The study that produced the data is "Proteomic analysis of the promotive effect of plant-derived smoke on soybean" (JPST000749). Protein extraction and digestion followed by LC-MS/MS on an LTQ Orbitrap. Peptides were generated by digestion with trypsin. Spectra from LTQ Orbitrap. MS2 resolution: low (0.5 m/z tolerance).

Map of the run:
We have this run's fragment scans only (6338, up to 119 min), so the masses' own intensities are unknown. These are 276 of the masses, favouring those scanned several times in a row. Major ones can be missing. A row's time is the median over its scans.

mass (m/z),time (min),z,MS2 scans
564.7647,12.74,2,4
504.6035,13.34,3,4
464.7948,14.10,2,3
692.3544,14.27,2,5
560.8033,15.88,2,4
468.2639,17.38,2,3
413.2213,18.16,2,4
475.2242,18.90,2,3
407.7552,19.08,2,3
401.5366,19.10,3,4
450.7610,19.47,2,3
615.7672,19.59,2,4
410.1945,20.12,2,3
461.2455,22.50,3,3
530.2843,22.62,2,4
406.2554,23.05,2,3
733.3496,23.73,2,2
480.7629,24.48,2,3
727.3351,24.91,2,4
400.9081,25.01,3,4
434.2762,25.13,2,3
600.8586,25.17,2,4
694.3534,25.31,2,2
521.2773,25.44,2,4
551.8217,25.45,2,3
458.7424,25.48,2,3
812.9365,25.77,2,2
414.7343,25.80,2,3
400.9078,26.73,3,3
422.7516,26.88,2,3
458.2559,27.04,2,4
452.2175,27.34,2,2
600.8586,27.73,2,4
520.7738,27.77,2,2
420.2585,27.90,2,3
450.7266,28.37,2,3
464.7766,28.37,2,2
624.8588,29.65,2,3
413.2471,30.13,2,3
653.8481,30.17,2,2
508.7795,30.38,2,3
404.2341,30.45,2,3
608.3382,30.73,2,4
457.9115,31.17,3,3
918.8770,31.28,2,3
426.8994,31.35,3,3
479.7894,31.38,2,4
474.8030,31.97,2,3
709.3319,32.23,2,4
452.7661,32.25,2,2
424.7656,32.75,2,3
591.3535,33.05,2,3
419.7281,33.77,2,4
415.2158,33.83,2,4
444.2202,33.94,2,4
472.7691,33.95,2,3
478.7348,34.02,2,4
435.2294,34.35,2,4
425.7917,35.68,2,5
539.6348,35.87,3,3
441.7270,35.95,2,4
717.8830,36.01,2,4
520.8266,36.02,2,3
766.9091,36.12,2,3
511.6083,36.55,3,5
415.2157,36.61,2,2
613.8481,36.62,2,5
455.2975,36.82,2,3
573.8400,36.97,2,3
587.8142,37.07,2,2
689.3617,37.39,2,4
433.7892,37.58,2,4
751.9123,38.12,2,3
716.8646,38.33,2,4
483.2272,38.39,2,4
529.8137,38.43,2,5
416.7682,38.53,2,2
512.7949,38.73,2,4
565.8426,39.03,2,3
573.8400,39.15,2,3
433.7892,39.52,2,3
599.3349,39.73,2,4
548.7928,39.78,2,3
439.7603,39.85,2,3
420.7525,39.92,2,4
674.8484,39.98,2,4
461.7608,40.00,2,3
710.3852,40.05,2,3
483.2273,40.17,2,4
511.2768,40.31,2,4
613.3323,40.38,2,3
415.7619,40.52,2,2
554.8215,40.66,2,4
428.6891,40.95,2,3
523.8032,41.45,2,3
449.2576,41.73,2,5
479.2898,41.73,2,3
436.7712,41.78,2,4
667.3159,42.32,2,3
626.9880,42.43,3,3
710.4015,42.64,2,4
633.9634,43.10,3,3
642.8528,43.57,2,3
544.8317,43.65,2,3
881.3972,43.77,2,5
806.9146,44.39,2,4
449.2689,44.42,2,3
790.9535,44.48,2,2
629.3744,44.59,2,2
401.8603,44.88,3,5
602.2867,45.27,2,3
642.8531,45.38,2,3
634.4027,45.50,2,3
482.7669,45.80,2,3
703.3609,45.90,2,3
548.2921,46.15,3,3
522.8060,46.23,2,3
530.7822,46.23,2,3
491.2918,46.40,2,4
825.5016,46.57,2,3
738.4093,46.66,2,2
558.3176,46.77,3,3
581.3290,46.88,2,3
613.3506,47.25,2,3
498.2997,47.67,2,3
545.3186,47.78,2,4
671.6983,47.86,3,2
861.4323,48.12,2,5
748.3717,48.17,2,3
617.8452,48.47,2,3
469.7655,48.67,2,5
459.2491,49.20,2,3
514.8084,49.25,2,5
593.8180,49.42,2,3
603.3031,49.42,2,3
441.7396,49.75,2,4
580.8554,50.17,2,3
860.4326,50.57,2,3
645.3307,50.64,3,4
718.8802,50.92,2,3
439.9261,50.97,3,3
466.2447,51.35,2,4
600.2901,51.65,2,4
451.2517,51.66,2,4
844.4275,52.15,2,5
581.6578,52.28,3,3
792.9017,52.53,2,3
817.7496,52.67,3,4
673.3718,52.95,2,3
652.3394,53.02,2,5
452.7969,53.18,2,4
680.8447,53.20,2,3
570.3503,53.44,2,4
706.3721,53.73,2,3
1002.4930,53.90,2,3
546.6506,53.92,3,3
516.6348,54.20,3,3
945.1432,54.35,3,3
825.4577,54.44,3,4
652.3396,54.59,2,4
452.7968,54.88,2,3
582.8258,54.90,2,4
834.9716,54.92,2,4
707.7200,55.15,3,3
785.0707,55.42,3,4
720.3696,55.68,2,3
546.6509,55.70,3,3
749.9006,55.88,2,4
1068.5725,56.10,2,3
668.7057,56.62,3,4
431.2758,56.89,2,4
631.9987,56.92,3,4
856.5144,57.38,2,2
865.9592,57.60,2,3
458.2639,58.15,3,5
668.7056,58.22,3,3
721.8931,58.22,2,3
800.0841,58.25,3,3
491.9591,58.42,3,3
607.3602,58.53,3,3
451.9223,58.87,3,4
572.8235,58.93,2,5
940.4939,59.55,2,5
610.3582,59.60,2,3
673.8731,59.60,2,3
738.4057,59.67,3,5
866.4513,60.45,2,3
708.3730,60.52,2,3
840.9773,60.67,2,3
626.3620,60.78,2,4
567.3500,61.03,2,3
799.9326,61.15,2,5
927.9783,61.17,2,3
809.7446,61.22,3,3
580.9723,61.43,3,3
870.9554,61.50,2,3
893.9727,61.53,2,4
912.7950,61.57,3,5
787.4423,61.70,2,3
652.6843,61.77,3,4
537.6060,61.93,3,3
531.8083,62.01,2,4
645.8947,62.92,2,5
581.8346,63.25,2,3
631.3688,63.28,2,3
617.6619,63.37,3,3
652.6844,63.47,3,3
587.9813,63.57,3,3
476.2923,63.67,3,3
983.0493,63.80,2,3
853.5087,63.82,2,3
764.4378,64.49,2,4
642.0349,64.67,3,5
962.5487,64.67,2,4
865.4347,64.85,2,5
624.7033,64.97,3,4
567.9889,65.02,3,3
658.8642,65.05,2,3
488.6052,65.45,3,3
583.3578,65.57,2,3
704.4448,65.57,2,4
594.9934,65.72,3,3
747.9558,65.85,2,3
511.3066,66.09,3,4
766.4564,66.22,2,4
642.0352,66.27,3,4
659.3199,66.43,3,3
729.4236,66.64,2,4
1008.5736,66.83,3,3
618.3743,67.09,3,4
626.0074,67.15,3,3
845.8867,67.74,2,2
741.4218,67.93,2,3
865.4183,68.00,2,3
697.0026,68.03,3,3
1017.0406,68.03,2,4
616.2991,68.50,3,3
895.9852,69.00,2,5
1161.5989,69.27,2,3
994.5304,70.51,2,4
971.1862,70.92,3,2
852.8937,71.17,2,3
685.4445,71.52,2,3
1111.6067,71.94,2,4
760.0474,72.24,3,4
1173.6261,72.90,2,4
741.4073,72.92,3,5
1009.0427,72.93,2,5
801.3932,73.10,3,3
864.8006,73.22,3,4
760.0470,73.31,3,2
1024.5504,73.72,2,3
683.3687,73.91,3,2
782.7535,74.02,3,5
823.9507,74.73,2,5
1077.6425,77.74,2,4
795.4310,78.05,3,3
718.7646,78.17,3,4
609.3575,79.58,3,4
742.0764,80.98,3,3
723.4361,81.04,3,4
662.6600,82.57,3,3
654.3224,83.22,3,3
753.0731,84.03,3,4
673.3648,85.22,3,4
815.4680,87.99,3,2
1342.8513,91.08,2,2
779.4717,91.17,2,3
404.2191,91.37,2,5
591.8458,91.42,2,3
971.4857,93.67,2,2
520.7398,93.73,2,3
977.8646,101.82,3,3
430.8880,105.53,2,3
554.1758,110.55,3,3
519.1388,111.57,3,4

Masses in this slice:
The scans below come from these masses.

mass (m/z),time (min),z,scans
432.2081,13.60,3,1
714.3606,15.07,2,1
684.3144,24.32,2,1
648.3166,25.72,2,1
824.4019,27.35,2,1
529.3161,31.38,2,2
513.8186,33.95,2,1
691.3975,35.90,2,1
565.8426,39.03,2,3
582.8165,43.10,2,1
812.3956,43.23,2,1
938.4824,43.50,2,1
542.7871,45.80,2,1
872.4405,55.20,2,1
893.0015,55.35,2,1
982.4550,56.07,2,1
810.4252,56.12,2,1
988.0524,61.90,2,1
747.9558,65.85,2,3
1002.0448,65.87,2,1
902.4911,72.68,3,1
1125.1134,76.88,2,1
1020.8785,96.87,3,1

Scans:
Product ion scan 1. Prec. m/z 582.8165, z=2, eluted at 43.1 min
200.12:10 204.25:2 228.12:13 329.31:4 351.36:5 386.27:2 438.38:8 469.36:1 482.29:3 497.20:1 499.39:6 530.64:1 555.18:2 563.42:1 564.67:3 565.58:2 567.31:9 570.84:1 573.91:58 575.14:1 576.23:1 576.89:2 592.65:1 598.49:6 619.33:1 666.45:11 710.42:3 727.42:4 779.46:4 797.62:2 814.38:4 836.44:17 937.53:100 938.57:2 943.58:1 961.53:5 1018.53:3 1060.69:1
Marked peaks:
* 204.25 = y2
* 351.36 = y3
* 438.38 = y4
* 567.31 = y5
* 666.45 = y6
* 779.46 = y7
* 836.44 = y8
* 937.53 = y9
* 228.12 = b2
* 329.31 = b3
* 386.27 = b4
* 499.39 = b5
* 598.49 = b6
* 727.42 = b7
* 814.38 = b8
* 961.53 = b9
* 1018.53 = b10
* 482.29 = b5-NH3
* 710.42 = b7-NH3
* 200.12 = a2
* 573.91 = p-H2O 2+
* 938.57 = y9 isotope
Putative peptide: NITGLVESFGK, 0.99

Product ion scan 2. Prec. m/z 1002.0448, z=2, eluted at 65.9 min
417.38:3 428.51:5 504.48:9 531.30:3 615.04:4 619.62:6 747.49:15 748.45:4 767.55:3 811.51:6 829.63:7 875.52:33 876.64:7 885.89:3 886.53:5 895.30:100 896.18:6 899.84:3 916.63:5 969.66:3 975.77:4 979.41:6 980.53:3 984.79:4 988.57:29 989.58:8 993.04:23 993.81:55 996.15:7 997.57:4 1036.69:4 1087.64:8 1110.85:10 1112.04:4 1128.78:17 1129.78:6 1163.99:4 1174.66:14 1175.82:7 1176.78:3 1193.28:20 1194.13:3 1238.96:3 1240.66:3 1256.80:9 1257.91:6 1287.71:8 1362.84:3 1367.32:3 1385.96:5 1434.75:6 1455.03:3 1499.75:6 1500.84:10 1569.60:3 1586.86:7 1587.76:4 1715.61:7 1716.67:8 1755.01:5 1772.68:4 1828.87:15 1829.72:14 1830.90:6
Marked peaks:
* 417.38 = y3
* 504.48 = y4
* 747.49 = y6
* 875.52 = y7
* 988.57 = y8
* 1087.64 = y9
* 1174.66 = y10
* 1287.71 = y11
* 1434.75 = y12
* 895.30 = y16 2+
* 829.63 = b8
* 916.63 = b9
* 1128.78 = b11
* 1256.80 = b12
* 1499.75 = b14
* 1828.87 = b17
* 811.51 = b8-H2O
* 997.57 = b10-H2O
* 1110.85 = b11-H2O
* 993.04 = p-H2O 2+
* 748.45 = y6 isotope
* 876.64 = y7 isotope
* 989.58 = y8 isotope
* 1112.04 = b11-H2O isotope
* 1129.78 = b11 isotope
* 1175.82 = y10 isotope
* 1257.91 = b12 isotope
* 1829.72 = b17 isotope
Putative peptide: LTPSGLFLSVLQQDSEIR, 0.99

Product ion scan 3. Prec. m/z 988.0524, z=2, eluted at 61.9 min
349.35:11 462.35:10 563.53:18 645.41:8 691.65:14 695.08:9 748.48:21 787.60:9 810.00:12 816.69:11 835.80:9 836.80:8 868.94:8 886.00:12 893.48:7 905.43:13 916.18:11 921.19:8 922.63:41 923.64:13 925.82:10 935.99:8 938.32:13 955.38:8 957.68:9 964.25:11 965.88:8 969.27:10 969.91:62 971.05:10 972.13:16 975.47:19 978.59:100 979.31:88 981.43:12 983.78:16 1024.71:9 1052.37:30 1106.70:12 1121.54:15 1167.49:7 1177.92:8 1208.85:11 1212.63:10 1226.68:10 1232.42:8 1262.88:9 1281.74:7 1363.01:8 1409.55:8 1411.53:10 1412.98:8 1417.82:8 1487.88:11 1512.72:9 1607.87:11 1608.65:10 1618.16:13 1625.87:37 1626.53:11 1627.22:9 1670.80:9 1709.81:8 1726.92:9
Marked peaks:
* 349.35 = y3
* 462.35 = y4
* 563.53 = y5
* 691.65 = y6
* 748.48 = y7
* 922.63 = y9
* 1106.70 = y11
* 1177.92 = y12
* 1618.16 = y16
* 938.32 = y19 2+
* 1052.37 = b11
* 1226.68 = b13
* 1512.72 = b16
* 1625.87 = b17
* 1726.92 = b18
* 1208.85 = b13-H2O
* 1607.87 = b17-H2O
* 1024.71 = a11
* 978.59 = p-H2O 2+
* 923.64 = y9 isotope
Putative peptide: VSGIPMLVAIASSGQTLTTK isolated at M+1, 0.99

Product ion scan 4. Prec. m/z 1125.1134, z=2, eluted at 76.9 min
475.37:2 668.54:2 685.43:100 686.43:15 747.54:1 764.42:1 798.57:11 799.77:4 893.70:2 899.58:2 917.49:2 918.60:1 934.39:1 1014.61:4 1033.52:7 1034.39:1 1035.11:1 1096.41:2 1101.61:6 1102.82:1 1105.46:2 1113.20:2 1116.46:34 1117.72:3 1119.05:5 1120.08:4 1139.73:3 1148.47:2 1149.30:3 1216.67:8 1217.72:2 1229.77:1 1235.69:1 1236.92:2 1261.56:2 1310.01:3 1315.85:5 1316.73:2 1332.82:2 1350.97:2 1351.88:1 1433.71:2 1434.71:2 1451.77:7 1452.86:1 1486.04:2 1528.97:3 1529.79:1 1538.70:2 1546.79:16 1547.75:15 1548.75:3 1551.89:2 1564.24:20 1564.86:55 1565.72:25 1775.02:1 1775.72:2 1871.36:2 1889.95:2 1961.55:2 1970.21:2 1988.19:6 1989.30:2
Marked peaks:
* 685.43 = y6
* 798.57 = y7
* 899.58 = y8
* 1014.61 = y9
* 1101.61 = y10
* 1216.67 = y11
* 1315.85 = y12
* 1033.52 = b9
* 1235.69 = b11
* 1451.77 = b13
* 1564.86 = b14
* 1775.02 = b16
* 1988.19 = b18
* 917.49 = b8-NH3
* 1546.79 = b14-H2O
* 1116.46 = p-H2O 2+
* 686.43 = y6 isotope
* 918.60 = b8-NH3 isotope
* 1034.39 = b9 isotope
* 1316.73 = y12 isotope
* 1452.86 = b13 isotope
* 1547.75 = b14-H2O isotope
* 1565.72 = b14 isotope
* 1989.30 = b18 isotope
Putative peptide: YLNFLLGLVDSDTLPLNVSR, 0.99

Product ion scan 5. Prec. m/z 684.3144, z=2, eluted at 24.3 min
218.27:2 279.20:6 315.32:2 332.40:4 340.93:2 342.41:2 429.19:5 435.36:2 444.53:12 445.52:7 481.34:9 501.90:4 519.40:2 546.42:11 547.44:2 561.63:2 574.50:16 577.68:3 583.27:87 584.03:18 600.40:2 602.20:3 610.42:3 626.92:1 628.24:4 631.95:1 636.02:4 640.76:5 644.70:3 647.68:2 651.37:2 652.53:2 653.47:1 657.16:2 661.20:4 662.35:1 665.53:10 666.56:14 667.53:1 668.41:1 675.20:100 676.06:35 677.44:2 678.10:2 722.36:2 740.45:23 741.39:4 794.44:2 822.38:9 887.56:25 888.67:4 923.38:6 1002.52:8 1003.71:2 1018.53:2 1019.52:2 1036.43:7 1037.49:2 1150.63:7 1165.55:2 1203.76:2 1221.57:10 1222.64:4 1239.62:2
Marked peaks:
* 332.40 = y3
* 546.42 = y5
* 740.45 = y7
* 887.56 = y8
* 444.53 = y8 2+
* 1002.52 = y9
* 501.90 = y9 2+
* 583.27 = y10 2+
* 481.34 = b4
* 628.24 = b5
* 822.38 = b7
* 923.38 = b8
* 1036.43 = b9
* 1150.63 = b10
* 1221.57 = b11
* 665.53 = y6-H2O
* 666.56 = y6-NH3
* 722.36 = y7-H2O
* 574.50 = y10-H2O 2+
* 610.42 = b5-H2O
* 600.40 = a5
* 675.20 = p-H2O 2+
* 547.44 = y5 isotope
* 667.53 = y6-NH3 isotope
* 741.39 = y7 isotope
* 888.67 = y8 isotope
* 1003.71 = y9 isotope
* 1037.49 = b9 isotope
* 1222.64 = b11 isotope
Putative peptide: SDYDFGHTLNAK, 0.99

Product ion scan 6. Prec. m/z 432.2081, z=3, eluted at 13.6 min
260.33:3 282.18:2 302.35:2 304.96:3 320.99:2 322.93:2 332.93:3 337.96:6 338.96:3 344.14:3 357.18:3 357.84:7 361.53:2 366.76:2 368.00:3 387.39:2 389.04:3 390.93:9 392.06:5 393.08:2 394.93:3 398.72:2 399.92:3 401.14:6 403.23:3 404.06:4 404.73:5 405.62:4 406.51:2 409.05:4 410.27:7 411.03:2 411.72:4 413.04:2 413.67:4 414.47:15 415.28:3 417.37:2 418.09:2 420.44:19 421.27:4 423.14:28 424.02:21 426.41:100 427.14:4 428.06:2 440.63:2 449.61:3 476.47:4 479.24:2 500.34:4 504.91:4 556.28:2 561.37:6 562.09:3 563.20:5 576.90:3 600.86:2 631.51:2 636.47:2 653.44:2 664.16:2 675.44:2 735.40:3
Marked peaks:
* 260.33 = y2
* 735.40 = y7
* 423.14 = y9-H2O 2+
* 426.41 = p-H2O 3+
Putative peptide: YMHGAATSSELK, 0.98

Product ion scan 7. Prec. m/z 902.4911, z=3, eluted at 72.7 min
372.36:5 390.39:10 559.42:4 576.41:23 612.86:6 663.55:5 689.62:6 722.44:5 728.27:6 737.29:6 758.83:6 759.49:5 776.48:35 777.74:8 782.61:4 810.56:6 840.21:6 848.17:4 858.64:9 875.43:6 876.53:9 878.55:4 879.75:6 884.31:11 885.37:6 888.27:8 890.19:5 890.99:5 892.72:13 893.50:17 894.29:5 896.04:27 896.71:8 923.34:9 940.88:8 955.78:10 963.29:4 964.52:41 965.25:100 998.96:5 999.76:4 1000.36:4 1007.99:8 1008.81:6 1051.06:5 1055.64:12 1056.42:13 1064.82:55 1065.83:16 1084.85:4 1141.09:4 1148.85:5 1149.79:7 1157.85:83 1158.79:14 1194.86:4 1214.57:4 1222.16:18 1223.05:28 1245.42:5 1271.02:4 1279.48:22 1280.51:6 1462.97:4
Marked peaks:
* 390.39 = y3
* 576.41 = y4
* 689.62 = y5
* 776.48 = y6
* 875.43 = y7
* 1245.42 = y21 2+
* 612.86 = b11 2+
* 663.55 = b12 2+
* 858.64 = b15 2+
* 964.52 = b17 2+
* 1007.99 = b18 2+
* 1064.82 = b19 2+
* 1157.85 = b20 2+
* 1222.16 = b21 2+
* 1279.48 = b22 2+
* 372.36 = y3-H2O
* 759.49 = y6-NH3
* 810.56 = b7-NH3
* 955.78 = b17-H2O 2+
* 1055.64 = b19-H2O 2+
* 896.04 = p-H2O 3+
Putative peptide: TLYVRPPANVLTFNELVSLWENK isolated at M+2, 0.99

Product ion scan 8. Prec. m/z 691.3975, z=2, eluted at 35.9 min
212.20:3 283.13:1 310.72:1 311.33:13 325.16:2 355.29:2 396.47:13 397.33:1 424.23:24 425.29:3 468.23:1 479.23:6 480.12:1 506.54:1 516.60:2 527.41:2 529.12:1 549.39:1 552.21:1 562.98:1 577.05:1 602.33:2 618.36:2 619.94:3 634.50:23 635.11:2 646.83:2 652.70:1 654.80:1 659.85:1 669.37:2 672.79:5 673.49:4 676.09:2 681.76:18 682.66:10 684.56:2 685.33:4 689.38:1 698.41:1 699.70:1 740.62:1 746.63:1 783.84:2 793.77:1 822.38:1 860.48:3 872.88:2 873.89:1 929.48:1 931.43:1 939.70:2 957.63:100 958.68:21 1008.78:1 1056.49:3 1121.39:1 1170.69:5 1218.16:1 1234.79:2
Marked peaks:
* 860.48 = y10
* 957.63 = y11
* 479.23 = y11 2+
* 1056.49 = y12
* 1170.69 = y13
* 634.50 = y14 2+
* 424.23 = b4
* 681.76 = p-H2O 2+
* 425.29 = b4 isotope
* 958.68 = y11 isotope
Putative peptide: IPNVPGGGASSALLK isolated at M+1, 0.99

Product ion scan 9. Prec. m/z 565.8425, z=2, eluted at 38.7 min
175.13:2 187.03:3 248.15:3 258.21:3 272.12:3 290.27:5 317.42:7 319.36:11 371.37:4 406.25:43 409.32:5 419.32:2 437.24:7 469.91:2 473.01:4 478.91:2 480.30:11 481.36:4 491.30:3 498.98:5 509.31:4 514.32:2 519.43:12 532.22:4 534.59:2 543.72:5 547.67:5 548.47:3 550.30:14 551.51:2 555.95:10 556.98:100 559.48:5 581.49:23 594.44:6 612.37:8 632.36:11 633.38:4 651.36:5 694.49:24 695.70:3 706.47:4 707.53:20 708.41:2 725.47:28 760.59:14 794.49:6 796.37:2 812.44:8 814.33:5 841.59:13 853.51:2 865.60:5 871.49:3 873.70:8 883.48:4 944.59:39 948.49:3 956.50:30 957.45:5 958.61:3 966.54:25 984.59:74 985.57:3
Marked peaks:
* 248.15 = y2
* 319.36 = y3
* 406.25 = y4
* 519.43 = y5
* 632.36 = y6
* 760.59 = y7
* 873.70 = y8
* 437.24 = y8 2+
* 944.59 = y9
* 187.03 = b2
* 258.21 = b3
* 371.37 = b4
* 612.37 = b6
* 725.47 = b7
* 812.44 = b8
* 883.48 = b9
* 984.59 = b10
* 594.44 = b6-H2O
* 707.53 = b7-H2O
* 794.49 = b8-H2O
* 865.60 = b9-H2O
* 966.54 = b10-H2O
* 556.98 = p-H2O 2+
* 633.38 = y6 isotope
* 985.57 = b10 isotope
Putative peptide: SVALQLISATK, 0.99

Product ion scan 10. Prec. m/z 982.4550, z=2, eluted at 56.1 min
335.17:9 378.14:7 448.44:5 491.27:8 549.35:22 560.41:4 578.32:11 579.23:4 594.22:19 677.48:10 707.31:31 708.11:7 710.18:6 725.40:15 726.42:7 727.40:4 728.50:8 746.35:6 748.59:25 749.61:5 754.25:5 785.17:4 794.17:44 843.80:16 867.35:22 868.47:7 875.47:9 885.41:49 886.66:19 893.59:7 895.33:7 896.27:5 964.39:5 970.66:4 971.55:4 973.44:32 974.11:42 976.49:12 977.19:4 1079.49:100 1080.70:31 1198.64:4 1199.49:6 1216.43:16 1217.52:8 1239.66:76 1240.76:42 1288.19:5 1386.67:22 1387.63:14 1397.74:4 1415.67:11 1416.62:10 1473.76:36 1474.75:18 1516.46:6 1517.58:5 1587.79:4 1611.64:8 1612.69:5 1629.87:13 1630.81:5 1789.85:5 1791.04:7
Marked peaks:
* 335.17 = y2
* 448.44 = y3
* 549.35 = y4
* 677.48 = y5
* 748.59 = y6
* 1079.49 = y9
* 1239.66 = y10
* 1386.67 = y11
* 1473.76 = y12
* 794.17 = y13 2+
* 843.80 = y14 2+
* 378.14 = b3
* 491.27 = b4
* 578.32 = b5
* 725.40 = b6
* 885.41 = b7
* 1216.43 = b10
* 1415.67 = b12
* 1629.87 = b14
* 1789.85 = b15
* 728.50 = y12-H2O 2+
* 560.41 = b5-H2O
* 707.31 = b6-H2O
* 867.35 = b7-H2O
* 1198.64 = b10-H2O
* 1397.74 = b12-H2O
* 1611.64 = b14-H2O
* 973.44 = p-H2O 2+
* 579.23 = b5 isotope
* 726.42 = b6 isotope
* 749.61 = y6 isotope
* 868.47 = b7-H2O isotope
* 1217.52 = b10 isotope
* 1240.76 = y10 isotope
* 1387.63 = y11 isotope
* 1416.62 = b12 isotope
* 1474.75 = y12 isotope
* 1630.81 = b14 isotope
* 1791.04 = b15 isotope
Putative peptide: DYVLSFC[+57.0215]PSFAQTLC[+57.0215]R, 0.99

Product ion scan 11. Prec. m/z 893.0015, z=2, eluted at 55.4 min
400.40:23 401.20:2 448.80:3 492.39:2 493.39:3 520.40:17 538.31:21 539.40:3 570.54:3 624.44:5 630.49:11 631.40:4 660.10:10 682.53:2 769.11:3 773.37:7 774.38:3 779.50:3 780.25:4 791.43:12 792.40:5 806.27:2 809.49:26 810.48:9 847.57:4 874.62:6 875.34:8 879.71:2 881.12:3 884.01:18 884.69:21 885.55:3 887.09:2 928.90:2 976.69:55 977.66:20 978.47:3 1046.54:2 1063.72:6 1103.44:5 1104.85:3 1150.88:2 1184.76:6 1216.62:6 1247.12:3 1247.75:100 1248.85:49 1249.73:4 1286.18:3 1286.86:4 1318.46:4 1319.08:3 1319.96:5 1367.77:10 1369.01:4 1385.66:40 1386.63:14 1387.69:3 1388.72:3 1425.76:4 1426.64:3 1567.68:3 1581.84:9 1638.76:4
Marked peaks:
* 879.71 = y9
* 976.69 = y10
* 1063.72 = y11
* 1150.88 = y12
* 1247.75 = y13
* 624.44 = y13 2+
* 660.10 = y14 2+
* 769.11 = y16 2+
* 538.31 = b5
* 809.49 = b8
* 1425.76 = b14
* 520.40 = b5-H2O
* 791.43 = b8-H2O
* 884.01 = p-H2O 2+
* 539.40 = b5 isotope
* 810.48 = b8 isotope
* 977.66 = y10 isotope
* 1248.85 = y13 isotope
* 1426.64 = b14 isotope
Putative peptide: TFAFAPSSPPLPVIAAAK, 0.99

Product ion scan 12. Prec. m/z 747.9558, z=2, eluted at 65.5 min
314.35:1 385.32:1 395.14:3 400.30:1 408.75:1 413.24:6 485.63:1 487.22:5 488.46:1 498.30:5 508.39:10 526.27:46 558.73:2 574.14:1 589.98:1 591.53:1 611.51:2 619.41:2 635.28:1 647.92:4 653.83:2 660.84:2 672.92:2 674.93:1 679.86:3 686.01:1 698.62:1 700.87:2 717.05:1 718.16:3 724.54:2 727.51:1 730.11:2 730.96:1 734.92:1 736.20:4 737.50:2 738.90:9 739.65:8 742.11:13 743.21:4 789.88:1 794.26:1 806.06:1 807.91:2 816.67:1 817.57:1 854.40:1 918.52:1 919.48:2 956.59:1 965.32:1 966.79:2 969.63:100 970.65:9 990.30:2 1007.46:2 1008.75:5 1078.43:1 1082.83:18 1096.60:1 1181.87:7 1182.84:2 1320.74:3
Marked peaks:
* 969.63 = y9
* 1082.83 = y10
* 1181.87 = y11
* 647.92 = y12 2+
* 413.24 = b4
* 526.27 = b5
* 1320.74 = b13
* 395.14 = b4-H2O
* 508.39 = b5-H2O
* 498.30 = a5
* 738.90 = p-H2O 2+
* 970.65 = y9 isotope
* 1182.84 = y11 isotope
Putative peptide: EAIVLPPFVAIAVR, 0.45 / EAIVLPPFVALAVR, 0.45
These differ only by I and L, which have the same mass.

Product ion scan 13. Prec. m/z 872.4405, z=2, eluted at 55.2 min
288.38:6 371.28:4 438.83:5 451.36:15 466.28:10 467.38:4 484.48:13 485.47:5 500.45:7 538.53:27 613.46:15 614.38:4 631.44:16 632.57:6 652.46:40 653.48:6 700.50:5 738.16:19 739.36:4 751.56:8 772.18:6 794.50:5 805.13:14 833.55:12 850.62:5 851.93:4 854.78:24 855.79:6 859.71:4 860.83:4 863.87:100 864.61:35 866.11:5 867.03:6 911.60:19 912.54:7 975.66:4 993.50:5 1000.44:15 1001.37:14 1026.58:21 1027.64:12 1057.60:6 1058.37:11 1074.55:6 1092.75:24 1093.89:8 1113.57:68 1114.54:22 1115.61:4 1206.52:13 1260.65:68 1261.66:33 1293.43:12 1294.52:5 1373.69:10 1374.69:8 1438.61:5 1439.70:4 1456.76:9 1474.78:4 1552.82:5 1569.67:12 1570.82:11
Marked peaks:
* 288.38 = y2
* 451.36 = y3
* 538.53 = y4
* 652.46 = y5
* 751.56 = y6
* 911.60 = y7
* 1026.58 = y8
* 1113.57 = y9
* 1260.65 = y10
* 1373.69 = y11
* 1474.78 = y12
* 738.16 = y12 2+
* 794.50 = y13 2+
* 371.28 = b4
* 484.48 = b5
* 631.44 = b6
* 833.55 = b8
* 993.50 = b9
* 1092.75 = b10
* 1206.52 = b11
* 1456.76 = b13
* 1569.67 = b14
* 466.28 = b5-H2O
* 613.46 = b6-H2O
* 700.50 = b7-H2O
* 975.66 = b9-H2O
* 1074.55 = b10-H2O
* 1552.82 = b14-NH3
* 863.87 = p-H2O 2+
* 467.38 = b5-H2O isotope
* 485.47 = b5 isotope
* 614.38 = b6-H2O isotope
* 632.57 = b6 isotope
* 653.48 = y5 isotope
* 912.54 = y7 isotope
* 1027.64 = y8 isotope
* 1093.89 = b10 isotope
* 1114.54 = y9 isotope
* 1261.66 = y10 isotope
* 1374.69 = y11 isotope
* 1570.82 = b14 isotope
Putative peptide: VGITLFSDC[+57.0215]VNSYLR, 0.99

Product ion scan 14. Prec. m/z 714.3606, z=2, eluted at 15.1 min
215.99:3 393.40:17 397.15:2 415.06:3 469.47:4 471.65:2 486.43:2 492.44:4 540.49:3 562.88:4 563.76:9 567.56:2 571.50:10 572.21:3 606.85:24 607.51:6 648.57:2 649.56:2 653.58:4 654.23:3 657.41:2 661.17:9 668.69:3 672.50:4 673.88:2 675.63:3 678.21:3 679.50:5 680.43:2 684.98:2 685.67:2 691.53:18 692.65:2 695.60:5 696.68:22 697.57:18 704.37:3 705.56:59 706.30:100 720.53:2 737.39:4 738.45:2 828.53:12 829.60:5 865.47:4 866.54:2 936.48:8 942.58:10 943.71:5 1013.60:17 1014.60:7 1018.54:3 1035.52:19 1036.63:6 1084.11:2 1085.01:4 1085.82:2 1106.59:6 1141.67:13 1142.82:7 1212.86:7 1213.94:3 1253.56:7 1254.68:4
Marked peaks:
* 393.40 = y3
* 492.44 = y4
* 691.53 = y6
* 828.53 = y7
* 942.58 = y8
* 1013.60 = y9
* 1141.67 = y11
* 571.50 = y11 2+
* 606.85 = y12 2+
* 657.41 = y13 2+
* 486.43 = b6
* 737.39 = b8
* 865.47 = b9
* 936.48 = b10
* 1035.52 = b11
* 1106.59 = b12
* 1253.56 = b13
* 1018.54 = b11-NH3
* 705.56 = p-H2O 2+
* 706.30 = p-NH3 2+
* 692.65 = y6 isotope
* 738.45 = b8 isotope
* 829.60 = y7 isotope
* 866.54 = b9 isotope
* 943.71 = y8 isotope
* 1014.60 = y9 isotope
* 1036.63 = b11 isotope
* 1142.82 = y11 isotope
* 1254.68 = b13 isotope
Putative peptide: NTAGAANHQAVAFR, 0.99

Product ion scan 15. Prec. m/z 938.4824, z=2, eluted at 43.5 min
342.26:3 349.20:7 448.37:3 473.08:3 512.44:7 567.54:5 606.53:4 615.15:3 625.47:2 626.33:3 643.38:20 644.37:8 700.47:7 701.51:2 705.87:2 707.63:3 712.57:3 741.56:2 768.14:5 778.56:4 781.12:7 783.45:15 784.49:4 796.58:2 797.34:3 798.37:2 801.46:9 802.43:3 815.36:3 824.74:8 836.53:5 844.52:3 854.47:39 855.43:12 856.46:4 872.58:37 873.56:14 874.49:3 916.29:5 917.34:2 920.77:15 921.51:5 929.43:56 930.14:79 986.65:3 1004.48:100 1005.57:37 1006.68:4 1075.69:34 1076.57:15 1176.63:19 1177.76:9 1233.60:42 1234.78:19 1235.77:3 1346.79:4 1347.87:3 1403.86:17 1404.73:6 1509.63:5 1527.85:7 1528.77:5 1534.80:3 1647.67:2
Marked peaks:
* 349.20 = y3
* 448.37 = y4
* 606.53 = y6
* 707.63 = y7
* 778.56 = y8
* 1004.48 = y10
* 1075.69 = y11
* 1176.63 = y12
* 1233.60 = y13
* 1346.79 = y14
* 1403.86 = y15
* 1534.80 = y16
* 768.14 = y16 2+
* 824.74 = y17 2+
* 342.26 = b3
* 643.38 = b6
* 700.47 = b7
* 801.46 = b8
* 872.58 = b9
* 1527.85 = b16
* 986.65 = y10-H2O
* 512.44 = b5-H2O
* 625.47 = b6-H2O
* 783.45 = b8-H2O
* 854.47 = b9-H2O
* 844.52 = a9
* 929.43 = p-H2O 2+
* 644.37 = b6 isotope
* 701.51 = b7 isotope
* 784.49 = b8-H2O isotope
* 802.43 = b8 isotope
* 855.43 = b9-H2O isotope
* 873.56 = b9 isotope
* 1005.57 = y10 isotope
* 1076.57 = y11 isotope
* 1177.76 = y12 isotope
* 1234.78 = y13 isotope
* 1347.87 = y14 isotope
* 1404.73 = y15 isotope
* 1528.77 = b16 isotope
Putative peptide: MPLMGLGTAPEATSAVTTK, 0.99

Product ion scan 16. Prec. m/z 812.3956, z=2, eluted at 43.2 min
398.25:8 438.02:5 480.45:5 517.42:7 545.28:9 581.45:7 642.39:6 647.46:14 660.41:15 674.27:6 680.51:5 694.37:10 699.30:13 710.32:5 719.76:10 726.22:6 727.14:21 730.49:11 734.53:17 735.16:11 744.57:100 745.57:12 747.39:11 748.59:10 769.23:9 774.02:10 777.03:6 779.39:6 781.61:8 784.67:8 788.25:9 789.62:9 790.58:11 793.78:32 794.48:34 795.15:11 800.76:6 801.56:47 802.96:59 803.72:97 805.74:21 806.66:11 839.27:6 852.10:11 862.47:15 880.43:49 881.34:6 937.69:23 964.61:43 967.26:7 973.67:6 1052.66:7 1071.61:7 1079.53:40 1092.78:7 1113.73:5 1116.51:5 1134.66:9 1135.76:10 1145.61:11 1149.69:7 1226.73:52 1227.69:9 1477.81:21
Marked peaks:
* 647.46 = y6
* 744.57 = y7
* 801.56 = y8
* 964.61 = y9
* 1079.53 = y10
* 1226.73 = y11
* 699.30 = y13 2+
* 734.53 = y14 2+
* 398.25 = b5
* 545.28 = b6
* 660.41 = b7
* 880.43 = b9
* 1477.81 = b15
* 642.39 = b7-H2O
* 862.47 = b9-H2O
* 1113.73 = b12-H2O
* 517.42 = a6
* 803.72 = p-H2O 2+
* 745.57 = y7 isotope
* 881.34 = b9 isotope
* 1227.69 = y11 isotope
Putative peptide: GVAGLFDYGPPGC[+57.0215]SVK, 0.99

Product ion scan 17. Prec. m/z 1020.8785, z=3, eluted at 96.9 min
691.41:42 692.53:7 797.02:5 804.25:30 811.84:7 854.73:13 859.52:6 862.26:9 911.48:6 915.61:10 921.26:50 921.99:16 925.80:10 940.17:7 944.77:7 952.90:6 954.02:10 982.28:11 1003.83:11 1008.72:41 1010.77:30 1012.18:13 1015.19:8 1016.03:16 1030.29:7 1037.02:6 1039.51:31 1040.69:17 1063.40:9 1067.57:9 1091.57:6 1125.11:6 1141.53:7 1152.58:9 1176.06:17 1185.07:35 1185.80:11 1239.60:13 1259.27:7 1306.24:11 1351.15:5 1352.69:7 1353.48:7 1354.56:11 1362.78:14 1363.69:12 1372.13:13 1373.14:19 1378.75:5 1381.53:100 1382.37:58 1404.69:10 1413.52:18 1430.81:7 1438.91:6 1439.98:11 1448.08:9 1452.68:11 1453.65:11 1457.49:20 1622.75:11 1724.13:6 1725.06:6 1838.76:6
Marked peaks:
* 691.41 = y6
* 982.28 = y9
* 1039.51 = y10
* 1152.58 = y11
* 804.25 = y16 2+
* 854.73 = y17 2+
* 911.48 = y18 2+
* 1239.60 = y23 2+
* 1381.53 = y26 2+
* 1091.57 = b10
* 1452.68 = b13
* 1622.75 = b15
* 811.84 = b15 2+
* 954.02 = b18 2+
* 1010.77 = b19 2+
* 1067.57 = b21 2+
* 1185.07 = b23 2+
* 1306.24 = b25 2+
* 1362.78 = b26 2+
* 1413.52 = b27 2+
* 1030.29 = b20-H2O 2+
* 692.53 = y6 isotope
* 1040.69 = y10 isotope
* 1453.65 = b13 isotope
Putative peptide: ALIPGEISYFFLTGLQGVIGGFSNELTSK isolated at M+2, 0.90

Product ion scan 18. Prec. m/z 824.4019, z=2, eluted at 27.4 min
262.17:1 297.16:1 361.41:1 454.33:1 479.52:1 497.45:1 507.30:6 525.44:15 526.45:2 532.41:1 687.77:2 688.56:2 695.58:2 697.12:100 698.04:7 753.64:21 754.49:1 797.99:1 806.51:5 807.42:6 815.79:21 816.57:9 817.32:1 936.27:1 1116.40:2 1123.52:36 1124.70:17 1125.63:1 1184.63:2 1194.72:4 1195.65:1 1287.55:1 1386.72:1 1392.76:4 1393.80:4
Marked peaks:
* 532.41 = y5
* 1123.52 = y10
* 1194.72 = y11
* 1392.76 = y13
* 697.12 = y13 2+
* 753.64 = y14 2+
* 454.33 = b5
* 525.44 = b6
* 1386.72 = b14
* 807.42 = y7-NH3
* 507.30 = b6-H2O
* 815.79 = p-H2O 2+
* 526.45 = b6 isotope
* 1124.70 = y10 isotope
* 1195.65 = y11 isotope
* 1393.80 = y13 isotope
Putative peptide: AALPTAPSDEYGNVSR, 0.99

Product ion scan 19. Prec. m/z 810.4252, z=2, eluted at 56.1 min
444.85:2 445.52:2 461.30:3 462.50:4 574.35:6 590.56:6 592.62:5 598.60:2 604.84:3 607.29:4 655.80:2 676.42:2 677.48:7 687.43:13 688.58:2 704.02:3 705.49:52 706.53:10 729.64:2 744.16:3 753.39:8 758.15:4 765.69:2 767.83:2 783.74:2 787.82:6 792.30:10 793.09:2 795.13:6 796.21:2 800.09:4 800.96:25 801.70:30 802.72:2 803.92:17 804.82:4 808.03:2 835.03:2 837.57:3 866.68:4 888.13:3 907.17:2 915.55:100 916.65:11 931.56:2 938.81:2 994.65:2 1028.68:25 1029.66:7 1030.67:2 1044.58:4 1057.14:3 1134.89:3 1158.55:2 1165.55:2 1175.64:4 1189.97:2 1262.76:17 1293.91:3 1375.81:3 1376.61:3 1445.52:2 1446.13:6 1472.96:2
Marked peaks:
* 462.50 = y4
* 590.56 = y5
* 915.55 = y8
* 1028.68 = y9
* 1175.64 = y10
* 1262.76 = y11
* 1375.81 = y12
* 592.62 = b5
* 705.49 = b6
* 931.56 = b8
* 574.35 = b5-H2O
* 687.43 = b6-H2O
* 677.48 = a6
* 801.70 = p-H2O 2+
* 706.53 = b6 isotope
* 916.65 = y8 isotope
* 1029.66 = y9 isotope
Putative peptide: PFLSFLPEVQTADR, 0.99

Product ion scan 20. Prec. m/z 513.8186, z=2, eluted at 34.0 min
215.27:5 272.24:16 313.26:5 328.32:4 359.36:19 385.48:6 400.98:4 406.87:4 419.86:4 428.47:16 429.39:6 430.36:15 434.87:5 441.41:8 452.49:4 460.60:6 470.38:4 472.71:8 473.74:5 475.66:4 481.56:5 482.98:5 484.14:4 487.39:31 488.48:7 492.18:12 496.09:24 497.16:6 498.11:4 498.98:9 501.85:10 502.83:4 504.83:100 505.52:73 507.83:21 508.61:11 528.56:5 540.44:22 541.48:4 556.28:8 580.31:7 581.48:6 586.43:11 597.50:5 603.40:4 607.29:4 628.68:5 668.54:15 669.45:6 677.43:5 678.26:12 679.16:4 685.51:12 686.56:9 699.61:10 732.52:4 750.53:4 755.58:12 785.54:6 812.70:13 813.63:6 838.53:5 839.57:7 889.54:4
Marked peaks:
* 272.24 = y2
* 359.36 = y3
* 430.36 = y4
* 487.39 = y5
* 586.43 = y6
* 699.61 = y7
* 812.70 = y8
* 406.87 = y8 2+
* 215.27 = b2
* 328.32 = b3
* 441.41 = b4
* 540.44 = b5
* 597.50 = b6
* 668.54 = b7
* 755.58 = b8
* 470.38 = y5-NH3
* 504.83 = p-H2O 2+
* 488.48 = y5 isotope
* 541.48 = b5 isotope
* 669.45 = b7 isotope
* 813.63 = y8 isotope
Putative peptide: TLILVGASPR, 0.99

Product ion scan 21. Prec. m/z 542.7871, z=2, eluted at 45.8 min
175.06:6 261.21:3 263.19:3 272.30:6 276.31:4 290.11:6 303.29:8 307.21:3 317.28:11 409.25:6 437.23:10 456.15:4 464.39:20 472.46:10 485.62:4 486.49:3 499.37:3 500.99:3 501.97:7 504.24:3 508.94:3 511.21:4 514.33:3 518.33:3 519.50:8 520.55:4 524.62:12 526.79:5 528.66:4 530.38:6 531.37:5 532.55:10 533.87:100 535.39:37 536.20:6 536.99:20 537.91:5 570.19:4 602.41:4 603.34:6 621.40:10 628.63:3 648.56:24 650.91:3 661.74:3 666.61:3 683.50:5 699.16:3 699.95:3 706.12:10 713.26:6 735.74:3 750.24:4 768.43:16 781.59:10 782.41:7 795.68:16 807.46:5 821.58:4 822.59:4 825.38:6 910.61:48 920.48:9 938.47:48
Marked peaks:
* 317.28 = y3
* 464.39 = y4
* 535.39 = y5
* 648.56 = y6
* 795.68 = y7
* 910.61 = y8
* 499.37 = y9 2+
* 175.06 = b2
* 290.11 = b3
* 437.23 = b4
* 621.40 = b6
* 768.43 = b7
* 825.38 = b8
* 938.47 = b9
* 518.33 = y5-NH3
* 603.34 = b6-H2O
* 807.46 = b8-H2O
* 920.48 = b9-H2O
* 409.25 = a4
* 533.87 = p-H2O 2+
* 536.20 = y5 isotope
Putative peptide: SSDFLAFGIK, 0.99

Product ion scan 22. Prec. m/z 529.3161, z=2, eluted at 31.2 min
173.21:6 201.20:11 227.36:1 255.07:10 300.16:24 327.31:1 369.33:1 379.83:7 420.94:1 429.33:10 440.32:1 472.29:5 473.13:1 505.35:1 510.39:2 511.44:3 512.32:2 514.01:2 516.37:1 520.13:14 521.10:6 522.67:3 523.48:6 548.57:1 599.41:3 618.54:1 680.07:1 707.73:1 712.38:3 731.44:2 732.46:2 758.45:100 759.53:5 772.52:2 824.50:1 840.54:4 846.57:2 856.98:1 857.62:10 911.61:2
Marked peaks:
* 758.45 = y7
* 379.83 = y7 2+
* 857.62 = y8
* 429.33 = y8 2+
* 201.20 = b2
* 300.16 = b3
* 510.39 = b5
* 824.50 = b8
* 911.61 = b9
* 840.54 = y8-NH3
* 173.21 = a2
* 520.13 = p-H2O 2+
* 759.53 = y7 isotope
Putative peptide: SLVPLSQVSK, 0.99

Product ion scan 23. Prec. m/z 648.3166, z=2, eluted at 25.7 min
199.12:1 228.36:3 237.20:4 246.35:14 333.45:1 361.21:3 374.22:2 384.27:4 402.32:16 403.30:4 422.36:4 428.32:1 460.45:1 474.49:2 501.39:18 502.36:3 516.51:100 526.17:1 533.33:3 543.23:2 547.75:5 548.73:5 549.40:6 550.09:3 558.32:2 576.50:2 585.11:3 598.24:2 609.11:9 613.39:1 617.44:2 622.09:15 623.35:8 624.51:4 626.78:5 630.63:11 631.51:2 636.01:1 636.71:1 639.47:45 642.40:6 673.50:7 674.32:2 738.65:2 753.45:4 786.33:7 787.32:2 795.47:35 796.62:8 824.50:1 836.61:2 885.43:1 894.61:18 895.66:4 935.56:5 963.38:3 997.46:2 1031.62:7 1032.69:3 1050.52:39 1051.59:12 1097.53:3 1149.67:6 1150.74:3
Marked peaks:
* 246.35 = y2
* 460.45 = y4
* 795.47 = y7
* 894.61 = y8
* 1031.62 = y9
* 516.51 = y9 2+
* 402.32 = b3
* 501.39 = b4
* 558.32 = b5
* 673.50 = b6
* 836.61 = b7
* 935.56 = b8
* 1050.52 = b9
* 1149.67 = b10
* 228.36 = y2-H2O
* 384.27 = b3-H2O
* 237.20 = a2
* 374.22 = a3
* 639.47 = p-H2O 2+
* 403.30 = b3 isotope
* 502.36 = b4 isotope
* 674.32 = b6 isotope
* 796.62 = y7 isotope
* 895.66 = y8 isotope
* 1051.59 = b9 isotope
* 1150.74 = b10 isotope
Putative peptide: TYHVGDYVDVK, 0.99

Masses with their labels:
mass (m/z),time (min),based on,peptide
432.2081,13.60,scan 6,YMHGAATSSELK
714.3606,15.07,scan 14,NTAGAANHQAVAFR
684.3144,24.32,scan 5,SDYDFGHTLNAK
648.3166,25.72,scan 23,TYHVGDYVDVK
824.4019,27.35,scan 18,AALPTAPSDEYGNVSR
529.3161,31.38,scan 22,SLVPLSQVSK
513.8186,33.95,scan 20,TLILVGASPR
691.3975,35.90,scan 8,IPNVPGGGASSALLK isolated at M+1
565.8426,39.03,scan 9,SVALQLISATK
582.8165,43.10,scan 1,NITGLVESFGK
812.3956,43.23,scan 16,GVAGLFDYGPPGC[+57.0215]SVK
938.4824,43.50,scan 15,MPLMGLGTAPEATSAVTTK
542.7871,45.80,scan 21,SSDFLAFGIK
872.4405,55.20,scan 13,VGITLFSDC[+57.0215]VNSYLR
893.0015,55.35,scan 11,TFAFAPSSPPLPVIAAAK
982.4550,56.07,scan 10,DYVLSFC[+57.0215]PSFAQTLC[+57.0215]R
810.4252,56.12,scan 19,PFLSFLPEVQTADR
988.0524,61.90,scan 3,VSGIPMLVAIASSGQTLTTK isolated at M+1
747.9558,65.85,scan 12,EAIVLPPFVAIAVR (I or L uncertain)
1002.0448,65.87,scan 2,LTPSGLFLSVLQQDSEIR
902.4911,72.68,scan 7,TLYVRPPANVLTFNELVSLWENK isolated at M+2
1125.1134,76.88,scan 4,YLNFLLGLVDSDTLPLNVSR
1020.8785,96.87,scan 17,ALIPGEISYFFLTGLQGVIGGFSNELTSK isolated at M+2